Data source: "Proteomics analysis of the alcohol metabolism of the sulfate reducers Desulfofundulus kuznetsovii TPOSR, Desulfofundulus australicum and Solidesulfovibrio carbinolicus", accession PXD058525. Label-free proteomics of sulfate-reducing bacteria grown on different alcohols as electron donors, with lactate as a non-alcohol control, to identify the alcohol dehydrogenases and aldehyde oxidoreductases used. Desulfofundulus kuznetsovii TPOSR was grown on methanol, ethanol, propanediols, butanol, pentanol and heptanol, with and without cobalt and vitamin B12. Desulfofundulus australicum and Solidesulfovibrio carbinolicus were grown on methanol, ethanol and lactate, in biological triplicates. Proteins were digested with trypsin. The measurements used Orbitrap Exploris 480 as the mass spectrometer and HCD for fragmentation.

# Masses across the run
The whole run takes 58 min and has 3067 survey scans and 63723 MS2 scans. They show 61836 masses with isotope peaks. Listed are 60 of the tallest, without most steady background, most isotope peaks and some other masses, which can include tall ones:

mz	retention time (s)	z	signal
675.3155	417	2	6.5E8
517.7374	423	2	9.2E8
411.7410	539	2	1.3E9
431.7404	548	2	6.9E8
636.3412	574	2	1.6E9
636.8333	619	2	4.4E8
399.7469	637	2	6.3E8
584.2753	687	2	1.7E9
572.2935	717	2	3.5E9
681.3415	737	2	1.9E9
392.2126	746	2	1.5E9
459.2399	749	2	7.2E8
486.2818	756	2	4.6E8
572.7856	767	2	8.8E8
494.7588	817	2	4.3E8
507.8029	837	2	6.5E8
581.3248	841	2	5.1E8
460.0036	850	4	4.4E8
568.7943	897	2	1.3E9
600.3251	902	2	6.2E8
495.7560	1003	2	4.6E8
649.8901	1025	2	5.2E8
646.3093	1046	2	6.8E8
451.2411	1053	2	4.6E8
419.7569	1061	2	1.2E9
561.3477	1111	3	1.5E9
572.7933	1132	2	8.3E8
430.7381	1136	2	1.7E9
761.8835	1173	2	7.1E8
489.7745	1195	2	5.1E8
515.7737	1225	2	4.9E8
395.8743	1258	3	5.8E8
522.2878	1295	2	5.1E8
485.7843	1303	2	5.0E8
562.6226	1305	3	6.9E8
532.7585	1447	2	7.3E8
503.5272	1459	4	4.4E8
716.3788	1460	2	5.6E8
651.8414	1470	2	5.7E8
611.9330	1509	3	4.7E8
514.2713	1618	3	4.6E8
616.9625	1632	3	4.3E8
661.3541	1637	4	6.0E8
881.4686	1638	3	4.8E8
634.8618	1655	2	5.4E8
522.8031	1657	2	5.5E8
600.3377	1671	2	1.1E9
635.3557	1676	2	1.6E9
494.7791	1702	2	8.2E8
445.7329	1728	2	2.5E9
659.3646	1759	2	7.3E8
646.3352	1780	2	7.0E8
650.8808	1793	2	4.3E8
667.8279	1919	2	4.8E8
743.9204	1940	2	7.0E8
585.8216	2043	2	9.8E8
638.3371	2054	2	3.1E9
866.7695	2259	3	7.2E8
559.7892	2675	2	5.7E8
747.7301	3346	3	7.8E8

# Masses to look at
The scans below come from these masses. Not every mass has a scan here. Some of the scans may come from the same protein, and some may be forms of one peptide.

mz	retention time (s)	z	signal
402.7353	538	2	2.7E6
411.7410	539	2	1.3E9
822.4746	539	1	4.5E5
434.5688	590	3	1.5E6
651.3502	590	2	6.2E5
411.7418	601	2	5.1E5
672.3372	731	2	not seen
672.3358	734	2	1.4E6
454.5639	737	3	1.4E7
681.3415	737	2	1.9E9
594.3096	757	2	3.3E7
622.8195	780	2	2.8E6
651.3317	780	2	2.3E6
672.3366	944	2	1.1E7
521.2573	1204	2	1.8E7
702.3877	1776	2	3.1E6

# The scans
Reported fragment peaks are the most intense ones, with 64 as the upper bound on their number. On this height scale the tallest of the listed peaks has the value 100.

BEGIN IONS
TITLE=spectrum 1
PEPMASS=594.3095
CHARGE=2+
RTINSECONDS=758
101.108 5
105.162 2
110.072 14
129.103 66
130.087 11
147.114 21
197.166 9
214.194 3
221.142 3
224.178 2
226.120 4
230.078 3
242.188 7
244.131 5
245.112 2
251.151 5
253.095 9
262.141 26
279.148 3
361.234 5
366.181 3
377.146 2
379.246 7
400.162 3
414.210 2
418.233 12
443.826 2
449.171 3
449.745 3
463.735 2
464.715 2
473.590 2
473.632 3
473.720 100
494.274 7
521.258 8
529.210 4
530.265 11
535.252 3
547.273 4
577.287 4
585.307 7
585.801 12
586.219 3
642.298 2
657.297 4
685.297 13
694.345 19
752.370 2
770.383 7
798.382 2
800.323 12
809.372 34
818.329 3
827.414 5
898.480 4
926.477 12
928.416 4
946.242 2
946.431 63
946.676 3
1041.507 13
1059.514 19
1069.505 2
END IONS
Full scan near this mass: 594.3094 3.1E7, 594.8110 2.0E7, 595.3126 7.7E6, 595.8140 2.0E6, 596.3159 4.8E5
Suggested sequence: KIHDFEGVDK (near certain)
Fragment matches:
mz,ion
101.108,a1
110.072,imm H
129.103,y1-H2O
130.087,y1-NH3
147.114,y1
214.194,a2
224.178,b2-H2O
242.188,b2
244.131,y2-H2O
245.112,y2-NH3
251.151,int(IH)
253.095,int(HD)
262.141,y2
361.234,b3-H2O
366.181,int(IHD)
379.246,b3
400.162,int(HDF)
414.210,b7^2
418.233,y4
449.171,int(DFEG)
464.715,y8-H2O^2
473.720,y8^2
494.274,b4
521.258,b9^2
529.210,int(HDFE)
530.265,y9^2
547.273,y5
585.307,precursor-H2O^2
585.801,precursor-NH3^2
694.345,y6
752.370,b6-H2O
770.383,b6
809.372,y7
827.414,b7
898.480,a8
926.477,b8
928.416,y8-H2O
946.431,y8
1041.507,b9
1059.514,y9

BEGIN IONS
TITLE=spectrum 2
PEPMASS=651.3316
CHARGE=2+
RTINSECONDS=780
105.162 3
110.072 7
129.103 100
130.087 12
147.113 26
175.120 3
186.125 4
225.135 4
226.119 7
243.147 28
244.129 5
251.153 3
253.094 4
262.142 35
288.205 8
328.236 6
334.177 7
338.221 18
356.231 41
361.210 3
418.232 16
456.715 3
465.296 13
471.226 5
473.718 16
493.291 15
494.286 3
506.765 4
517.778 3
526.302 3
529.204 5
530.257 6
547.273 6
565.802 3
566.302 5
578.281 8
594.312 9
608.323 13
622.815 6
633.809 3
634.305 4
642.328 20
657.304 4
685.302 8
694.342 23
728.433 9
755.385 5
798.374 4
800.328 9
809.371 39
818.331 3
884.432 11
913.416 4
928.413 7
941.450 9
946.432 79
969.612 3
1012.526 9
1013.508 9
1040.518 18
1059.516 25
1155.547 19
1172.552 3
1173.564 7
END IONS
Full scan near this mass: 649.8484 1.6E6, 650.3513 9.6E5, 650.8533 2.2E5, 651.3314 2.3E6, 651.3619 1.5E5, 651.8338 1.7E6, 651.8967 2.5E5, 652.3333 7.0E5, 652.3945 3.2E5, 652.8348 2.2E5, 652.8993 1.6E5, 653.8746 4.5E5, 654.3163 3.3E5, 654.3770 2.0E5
Relative to scan 1, this peptide measures about 114.04 Da heavier. The peaks in common include that scan's y4, y5, y6, y7, y8, y8^2, y9 and y9^2. Moved by the same mass: that scan's b2 to 356.231 (b4 here), b3 to 493.291 (b5 here), b4 to 608.323 (b6 here), b6 to 884.432 (b8 here), b7 to 941.450 (b9 here).
Suggested sequence: GGKIHDFEGVDK (near certain)
Fragment matches:
mz,ion
110.072,imm H
129.103,y1-H2O
130.087,y1-NH3
147.113,y1
186.125,int(GK)
225.135,b3-H2O
226.119,b3-NH3
243.147,b3
244.129,y2-H2O
251.153,int(IH)
253.094,int(HD)
262.142,y2
328.236,a4
338.221,b4-H2O
356.231,b4
361.210,y3
418.232,y4
465.296,a5
471.226,b9^2
473.718,y8^2
493.291,b5
529.204,int(HDFE)
530.257,y9^2
547.273,y5
578.281,b11^2
594.312,y10^2
608.323,b6
622.815,y11^2
642.328,precursor-H2O^2
694.342,y6
755.385,b7
809.371,y7
884.432,b8
928.413,y8-H2O
941.450,b9
946.432,y8
1012.526,a10
1040.518,b10
1059.516,y9
1155.547,b11

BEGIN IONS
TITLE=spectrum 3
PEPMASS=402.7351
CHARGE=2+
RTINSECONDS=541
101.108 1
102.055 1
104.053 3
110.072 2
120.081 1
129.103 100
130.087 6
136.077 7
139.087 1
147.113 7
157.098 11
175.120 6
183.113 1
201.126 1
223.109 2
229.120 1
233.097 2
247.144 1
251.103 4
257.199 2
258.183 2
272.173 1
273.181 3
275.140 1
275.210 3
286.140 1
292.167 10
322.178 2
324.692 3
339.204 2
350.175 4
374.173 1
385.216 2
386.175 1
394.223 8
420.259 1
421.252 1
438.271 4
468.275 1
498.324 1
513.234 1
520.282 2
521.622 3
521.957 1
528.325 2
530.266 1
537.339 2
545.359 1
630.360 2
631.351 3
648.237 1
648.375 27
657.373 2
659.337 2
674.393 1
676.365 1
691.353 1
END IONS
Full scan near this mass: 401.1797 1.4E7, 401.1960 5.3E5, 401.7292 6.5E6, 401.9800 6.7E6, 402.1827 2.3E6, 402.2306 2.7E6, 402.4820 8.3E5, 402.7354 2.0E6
Suggested sequence: GVE(-18.01)VYKK (very likely)
Fragment matches:
mz,ion
101.108,imm K
129.103,a2
130.087,y1-NH3
136.077,imm Y
139.087,b2-H2O
147.113,y1
157.098,b2
257.199,y2-H2O
258.183,y2-NH3
275.210,y2
292.167,int(YK)
324.692,y5^2
374.173,int(E(-18.01)VY)
394.223,precursor-NH3^2
421.252,y3-NH3
438.271,y3
530.266,b5
537.339,y4
630.360,y5-H2O
631.351,y5-NH3
648.375,y5

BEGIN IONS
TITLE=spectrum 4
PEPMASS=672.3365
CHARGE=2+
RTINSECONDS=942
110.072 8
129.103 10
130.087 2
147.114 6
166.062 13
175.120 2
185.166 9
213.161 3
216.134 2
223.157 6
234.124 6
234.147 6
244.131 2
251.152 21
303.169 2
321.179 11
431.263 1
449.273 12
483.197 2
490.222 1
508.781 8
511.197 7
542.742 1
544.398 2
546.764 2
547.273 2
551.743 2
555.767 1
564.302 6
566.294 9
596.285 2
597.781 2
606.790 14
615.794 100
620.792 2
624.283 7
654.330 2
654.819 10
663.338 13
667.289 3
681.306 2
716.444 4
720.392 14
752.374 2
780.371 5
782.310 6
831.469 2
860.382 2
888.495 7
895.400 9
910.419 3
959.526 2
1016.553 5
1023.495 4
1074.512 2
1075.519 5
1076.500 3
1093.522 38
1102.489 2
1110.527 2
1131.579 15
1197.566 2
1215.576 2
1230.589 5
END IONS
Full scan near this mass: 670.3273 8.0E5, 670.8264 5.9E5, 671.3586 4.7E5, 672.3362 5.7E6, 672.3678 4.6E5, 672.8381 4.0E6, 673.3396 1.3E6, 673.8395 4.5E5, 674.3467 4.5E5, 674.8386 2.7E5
Suggested sequence: IHD(-18.01)FEGVDKSSK (likely); alternatively IHDFE(-18.01)GVDKSSK (long shot)
Positional isomers that this scan does not fully resolve.
Fragment matches (top candidate):
mz,ion
110.072,imm H
129.103,y1-H2O
130.087,y1-NH3
147.114,y1
216.134,y2-H2O
223.157,a2
234.147,y2
244.131,int(DK)
251.152,b2
303.169,y3-H2O
321.179,y3
431.263,y4-H2O
449.273,y4
511.197,int(HD(-18.01)FE)
546.764,b10-H2O^2
547.273,y5-NH3
555.767,b10^2
564.302,y5
596.285,a5
606.790,y11-H2O^2
615.794,y11^2
624.283,b5
663.338,precursor-H2O^2
681.306,b6
720.392,y7
752.374,a7
780.371,b7
895.400,b8
1023.495,b9
1075.519,y10-H2O
1076.500,y10-NH3
1093.522,y10
1110.527,b10
1197.566,b11
1230.589,y11

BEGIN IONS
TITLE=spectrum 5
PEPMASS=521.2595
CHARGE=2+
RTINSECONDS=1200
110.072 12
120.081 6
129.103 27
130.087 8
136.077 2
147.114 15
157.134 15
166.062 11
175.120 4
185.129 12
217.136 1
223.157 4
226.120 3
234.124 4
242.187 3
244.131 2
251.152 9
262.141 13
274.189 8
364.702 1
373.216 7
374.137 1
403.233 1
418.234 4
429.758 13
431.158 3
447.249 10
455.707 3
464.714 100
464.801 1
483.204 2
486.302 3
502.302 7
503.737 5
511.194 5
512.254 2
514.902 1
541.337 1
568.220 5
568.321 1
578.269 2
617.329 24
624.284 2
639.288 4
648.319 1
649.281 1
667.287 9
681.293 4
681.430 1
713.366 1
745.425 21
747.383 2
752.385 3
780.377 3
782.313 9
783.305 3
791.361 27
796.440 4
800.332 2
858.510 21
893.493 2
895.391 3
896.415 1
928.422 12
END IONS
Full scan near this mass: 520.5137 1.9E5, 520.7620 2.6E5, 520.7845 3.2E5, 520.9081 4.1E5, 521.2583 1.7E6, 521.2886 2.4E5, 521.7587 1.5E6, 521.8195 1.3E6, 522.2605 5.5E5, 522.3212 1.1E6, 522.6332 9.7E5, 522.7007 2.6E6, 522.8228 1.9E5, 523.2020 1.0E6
Relative to scan 1, this peptide measures about 146.10 Da lighter. Recurring here: that scan's y1, y2 and y4. Moved by the same mass: scan 1's b6 to 624.284 (b5 here), b8 to 780.377 (b7 here).
Suggested sequence: IHD(-18.01)FEGVDK (likely); alternatively IHDFE(-18.01)GVDK (long shot)
Positional isomers that this scan does not fully resolve.
Fragment matches (top candidate):
mz,ion
110.072,imm H
120.081,imm F
129.103,y1-H2O
130.087,y1-NH3
147.114,y1
223.157,a2
244.131,y2-H2O
251.152,b2
262.141,y2
374.137,int(D(-18.01)FE)
418.234,y4
431.158,int(D(-18.01)FEG)
455.707,y8-H2O^2
464.714,y8^2
511.194,int(HD(-18.01)FE)
512.254,precursor-H2O^2
624.284,b5
780.377,b7
791.361,y7
928.422,y8

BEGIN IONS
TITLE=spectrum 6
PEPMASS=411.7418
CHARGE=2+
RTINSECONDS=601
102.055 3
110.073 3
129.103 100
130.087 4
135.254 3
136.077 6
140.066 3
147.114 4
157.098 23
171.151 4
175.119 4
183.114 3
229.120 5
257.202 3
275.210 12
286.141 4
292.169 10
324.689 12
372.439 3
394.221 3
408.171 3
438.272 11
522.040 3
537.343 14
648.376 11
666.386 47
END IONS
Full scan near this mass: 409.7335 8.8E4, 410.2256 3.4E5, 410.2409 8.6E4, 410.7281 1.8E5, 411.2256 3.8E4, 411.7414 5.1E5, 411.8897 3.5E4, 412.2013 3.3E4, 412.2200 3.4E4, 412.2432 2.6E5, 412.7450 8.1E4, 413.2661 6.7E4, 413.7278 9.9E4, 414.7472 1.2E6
Relative to scan 3, the neutral mass is about 18.01 Da heavier. Recurring here: scan 3's b2, y1, y2, y3 and y4. Moved by the same mass: that scan's y5 to 666.386.
Suggested sequence: GVEVYKK (near certain)
Fragment matches:
mz,ion
102.055,imm E
129.103,a2
130.087,y1-NH3
136.077,imm Y
147.114,y1
157.098,b2
229.120,int(VE)
275.210,y2
286.141,b3
292.169,int(YK)
324.689,y5-H2O^2
438.272,y3
537.343,y4
648.376,y5-H2O
666.386,y5

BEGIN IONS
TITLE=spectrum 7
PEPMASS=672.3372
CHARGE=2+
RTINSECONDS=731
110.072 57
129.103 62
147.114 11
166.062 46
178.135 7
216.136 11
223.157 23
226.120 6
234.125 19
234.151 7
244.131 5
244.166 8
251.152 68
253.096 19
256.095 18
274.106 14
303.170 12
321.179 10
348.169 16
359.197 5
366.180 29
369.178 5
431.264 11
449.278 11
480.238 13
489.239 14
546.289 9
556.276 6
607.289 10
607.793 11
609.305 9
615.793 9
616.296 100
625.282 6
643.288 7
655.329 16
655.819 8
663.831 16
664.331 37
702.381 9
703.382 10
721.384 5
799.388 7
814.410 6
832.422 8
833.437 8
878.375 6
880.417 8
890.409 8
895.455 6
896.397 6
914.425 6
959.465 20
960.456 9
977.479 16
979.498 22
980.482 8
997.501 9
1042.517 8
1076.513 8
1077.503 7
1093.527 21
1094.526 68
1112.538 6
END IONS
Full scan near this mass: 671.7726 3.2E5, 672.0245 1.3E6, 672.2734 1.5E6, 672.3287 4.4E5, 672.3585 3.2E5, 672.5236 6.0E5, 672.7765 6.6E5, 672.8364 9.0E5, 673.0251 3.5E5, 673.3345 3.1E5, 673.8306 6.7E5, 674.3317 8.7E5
Suggested sequence: no confident match

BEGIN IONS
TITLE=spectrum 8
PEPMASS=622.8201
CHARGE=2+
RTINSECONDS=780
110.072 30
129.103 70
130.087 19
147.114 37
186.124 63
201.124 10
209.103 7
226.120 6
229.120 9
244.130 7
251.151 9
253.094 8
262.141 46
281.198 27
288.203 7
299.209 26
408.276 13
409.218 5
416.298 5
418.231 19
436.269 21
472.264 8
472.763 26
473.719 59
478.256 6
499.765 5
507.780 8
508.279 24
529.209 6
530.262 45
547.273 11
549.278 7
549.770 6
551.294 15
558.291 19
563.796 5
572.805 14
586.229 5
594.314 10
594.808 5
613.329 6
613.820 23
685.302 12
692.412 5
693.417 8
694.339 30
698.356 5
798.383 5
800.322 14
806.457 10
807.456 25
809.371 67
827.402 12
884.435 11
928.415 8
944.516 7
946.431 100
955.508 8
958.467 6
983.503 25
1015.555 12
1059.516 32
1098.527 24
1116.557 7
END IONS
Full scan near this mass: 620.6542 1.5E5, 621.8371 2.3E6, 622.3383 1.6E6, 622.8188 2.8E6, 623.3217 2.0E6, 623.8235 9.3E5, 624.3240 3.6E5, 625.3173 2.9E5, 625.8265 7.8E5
Against scan 1, the neutral mass is about 57.02 Da heavier. The peaks in common include that scan's y4, y5, y6, y7, y8, y8^2, y9 and y9^2. Moved by the same mass: scan 1's b2 to 299.209 (b3 here), b3 to 436.269 (b4 here), b4 to 551.294 (b5 here), b6 to 827.402 (b7 here), b7 to 884.435 (b8 here).
Suggested sequence: GKIHDFEGVDK (near certain)
Fragment matches:
mz,ion
110.072,imm H
129.103,y1-H2O
130.087,y1-NH3
147.114,y1
186.124,b2
244.130,y2-H2O
251.151,int(IH)
253.094,int(HD)
262.141,y2
281.198,b3-H2O
299.209,b3
408.276,a4
418.231,y4
436.269,b4
473.719,y8^2
529.209,int(HDFE)
530.262,y9^2
547.273,y5
549.770,b10^2
551.294,b5
594.314,y10^2
613.820,precursor-H2O^2
694.339,y6
809.371,y7
827.402,b7
884.435,b8
928.415,y8-H2O
946.431,y8
955.508,a9
983.503,b9
1059.516,y9
1098.527,b10

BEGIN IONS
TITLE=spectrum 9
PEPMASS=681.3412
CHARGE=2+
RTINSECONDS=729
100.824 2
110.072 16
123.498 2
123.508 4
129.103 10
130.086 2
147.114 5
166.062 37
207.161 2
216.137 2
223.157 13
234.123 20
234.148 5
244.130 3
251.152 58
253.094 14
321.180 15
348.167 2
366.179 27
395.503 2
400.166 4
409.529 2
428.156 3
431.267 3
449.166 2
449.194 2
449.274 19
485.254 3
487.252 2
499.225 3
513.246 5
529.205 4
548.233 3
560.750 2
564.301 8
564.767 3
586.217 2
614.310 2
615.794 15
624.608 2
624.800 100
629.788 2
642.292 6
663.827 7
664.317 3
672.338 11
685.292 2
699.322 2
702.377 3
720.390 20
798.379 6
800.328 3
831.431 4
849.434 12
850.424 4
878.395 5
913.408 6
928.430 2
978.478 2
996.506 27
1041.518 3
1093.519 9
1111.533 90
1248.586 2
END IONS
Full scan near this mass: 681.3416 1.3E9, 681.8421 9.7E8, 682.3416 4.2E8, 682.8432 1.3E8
Suggested sequence: IHDFEGVDKSSK (near certain)
Fragment matches:
mz,ion
110.072,imm H
129.103,y1-H2O
130.086,y1-NH3
147.114,y1
216.137,y2-H2O
223.157,a2
234.148,y2
244.130,int(DK)
251.152,b2
253.094,int(HD)
321.180,y3
348.167,b3-H2O
366.179,b3
400.166,int(HDF)
431.267,y4-H2O
449.166,int(DFEG)
449.274,y4
485.254,a4
513.246,b4
529.205,int(HDFE)
564.301,y5
564.767,b10^2
615.794,y11-H2O^2
624.800,y11^2
642.292,b5
672.338,precursor-H2O^2
699.322,b6
702.377,y7-H2O
720.390,y7
798.379,b7
831.431,y8-H2O
849.434,y8
913.408,b8
996.506,y9
1041.518,b9
1093.519,y10-H2O
1111.533,y10
1248.586,y11

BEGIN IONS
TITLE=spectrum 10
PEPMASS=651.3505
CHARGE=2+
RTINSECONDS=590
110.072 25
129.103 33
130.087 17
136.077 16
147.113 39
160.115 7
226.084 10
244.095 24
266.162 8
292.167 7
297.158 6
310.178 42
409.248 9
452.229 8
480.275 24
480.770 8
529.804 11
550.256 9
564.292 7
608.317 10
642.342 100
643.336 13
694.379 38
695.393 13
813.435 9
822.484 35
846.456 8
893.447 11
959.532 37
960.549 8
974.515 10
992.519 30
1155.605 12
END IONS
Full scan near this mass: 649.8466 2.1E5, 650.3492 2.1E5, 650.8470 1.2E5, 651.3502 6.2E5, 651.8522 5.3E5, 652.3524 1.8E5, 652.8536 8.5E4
Suggested sequence: ENVHKGVEVYK (near certain)
Fragment matches:
mz,ion
110.072,imm H
129.103,y1-H2O
130.087,y1-NH3
136.077,imm Y
147.113,y1
226.084,b2-H2O
244.095,b2
266.162,int(HK)
292.167,y2-H2O
310.178,y2
409.248,y3
480.275,y8^2
529.804,y9^2
608.317,b5
642.342,precursor-H2O^2
694.379,y6
822.484,y7
893.447,b8
959.532,y8
974.515,b9-H2O
992.519,b9
1155.605,y10-NH3

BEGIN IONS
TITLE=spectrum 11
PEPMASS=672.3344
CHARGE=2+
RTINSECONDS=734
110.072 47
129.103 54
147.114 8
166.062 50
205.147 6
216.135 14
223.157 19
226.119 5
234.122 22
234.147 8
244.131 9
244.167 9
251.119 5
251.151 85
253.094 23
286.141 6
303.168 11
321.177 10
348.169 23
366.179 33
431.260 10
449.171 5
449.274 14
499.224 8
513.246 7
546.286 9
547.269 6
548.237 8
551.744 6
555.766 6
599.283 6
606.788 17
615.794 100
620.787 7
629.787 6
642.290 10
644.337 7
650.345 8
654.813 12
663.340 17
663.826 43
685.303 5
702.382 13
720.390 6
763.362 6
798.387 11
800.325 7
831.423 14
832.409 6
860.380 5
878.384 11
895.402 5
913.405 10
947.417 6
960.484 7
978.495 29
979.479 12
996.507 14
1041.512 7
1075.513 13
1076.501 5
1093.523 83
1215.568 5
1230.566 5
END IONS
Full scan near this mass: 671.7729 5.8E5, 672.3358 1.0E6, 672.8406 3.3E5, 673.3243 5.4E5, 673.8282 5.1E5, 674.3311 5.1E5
Compared with scan 9, this peptide measures about 18.01 Da lighter. Shared peaks include that scan's b3, b4, b5, b7, y1, y2, y3 and y4. Moved by the same mass, divided by the ion's charge: that scan's b8 to 895.402, b10^2 to 555.766, y5 to 546.286, y7 to 702.382, y8 to 831.423.
Suggested sequence: IHDFEGVD(-18.01)KSSK (very likely)
Fragment matches:
mz,ion
110.072,imm H
129.103,y1-H2O
147.114,y1
216.135,y2-H2O
223.157,a2
226.119,int(D(-18.01)K)
234.147,y2
251.151,b2
253.094,int(HD)
286.141,int(EGV)
303.168,y3-H2O
321.177,y3
348.169,b3-H2O
366.179,b3
431.260,y4-H2O
449.171,int(DFEG)
449.274,y4
513.246,b4
546.286,y5
547.269,y10^2
555.766,b10^2
599.283,b11^2
606.788,y11-H2O^2
615.794,y11^2
642.290,b5
663.826,precursor-NH3^2
702.382,y7
798.387,b7
831.423,y8
895.402,b8
960.484,y9-H2O
978.495,y9
1075.513,y10-H2O
1076.501,y10-NH3
1093.523,y10

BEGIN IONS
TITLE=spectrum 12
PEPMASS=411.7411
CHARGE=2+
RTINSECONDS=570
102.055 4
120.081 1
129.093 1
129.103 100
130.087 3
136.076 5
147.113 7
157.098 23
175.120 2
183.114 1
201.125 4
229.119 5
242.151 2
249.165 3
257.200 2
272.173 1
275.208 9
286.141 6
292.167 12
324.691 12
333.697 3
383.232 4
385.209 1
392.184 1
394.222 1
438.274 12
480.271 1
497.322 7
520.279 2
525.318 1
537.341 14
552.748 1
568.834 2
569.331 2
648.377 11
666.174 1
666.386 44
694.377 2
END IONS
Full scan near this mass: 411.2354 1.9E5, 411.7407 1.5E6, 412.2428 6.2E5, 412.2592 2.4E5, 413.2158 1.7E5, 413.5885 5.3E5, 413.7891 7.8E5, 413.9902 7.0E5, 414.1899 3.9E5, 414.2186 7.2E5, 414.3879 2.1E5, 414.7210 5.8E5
Same precursor as scan 6. Shared peaks include scan 6's b2, b3, y1, y2, y3, y4 and y5.
Suggested sequence: GVEVYKK (near certain)
Fragment matches:
mz,ion
102.055,imm E
129.103,a2
130.087,y1-NH3
136.076,imm Y
147.113,y1
157.098,b2
201.125,int(VE-CO)
229.119,int(VE)
257.200,y2-H2O
275.208,y2
286.141,b3
292.167,int(YK)
324.691,y5-H2O^2
333.697,y5^2
383.232,y6^2
385.209,b4
392.184,int(EVY)
438.274,y3
520.279,int(EVYK)
537.341,y4
648.377,y5-H2O
666.386,y5

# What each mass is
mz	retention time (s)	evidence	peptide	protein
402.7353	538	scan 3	GVE(-18.01)VYKK	L-threonine dehydrogenase (A0A4P6HFU0)
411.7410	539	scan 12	GVEVYKK	L-threonine dehydrogenase (A0A4P6HFU0)
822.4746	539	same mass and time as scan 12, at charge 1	GVEVYKK	L-threonine dehydrogenase (A0A4P6HFU0)
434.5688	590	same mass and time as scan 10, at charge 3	ENVHKGVEVYK	L-threonine dehydrogenase (A0A4P6HFU0)
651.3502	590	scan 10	ENVHKGVEVYK	L-threonine dehydrogenase (A0A4P6HFU0)
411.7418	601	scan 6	GVEVYKK	L-threonine dehydrogenase (A0A4P6HFU0)
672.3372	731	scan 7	unknown	-
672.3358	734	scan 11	IHDFEGVD(-18.01)KSSK	L-threonine dehydrogenase (A0A4P6HFU0)
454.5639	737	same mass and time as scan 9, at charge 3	IHDFEGVDKSSK	L-threonine dehydrogenase (A0A4P6HFU0)
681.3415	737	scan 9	IHDFEGVDKSSK	L-threonine dehydrogenase (A0A4P6HFU0)
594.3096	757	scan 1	KIHDFEGVDK	L-threonine dehydrogenase (A0A4P6HFU0)
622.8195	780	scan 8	GKIHDFEGVDK	L-threonine dehydrogenase (A0A4P6HFU0)
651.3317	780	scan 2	GGKIHDFEGVDK	L-threonine dehydrogenase (A0A4P6HFU0)
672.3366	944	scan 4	IHD(-18.01)FEGVDKSSK (site uncertain)	L-threonine dehydrogenase (A0A4P6HFU0)
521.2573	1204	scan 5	IHD(-18.01)FEGVDK (site uncertain)	L-threonine dehydrogenase (A0A4P6HFU0)
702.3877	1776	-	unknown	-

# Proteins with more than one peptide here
- Scans 1, 2, 3, 4, 5, 6, 8, 9, 10, 11 and 12: 7 peptides of L-threonine dehydrogenase (C3Y92_00550, A0A4P6HFU0, Solidesulfovibrio carbinolicus). These scans cover residues 79-90 and 118-132 of its 393 residues.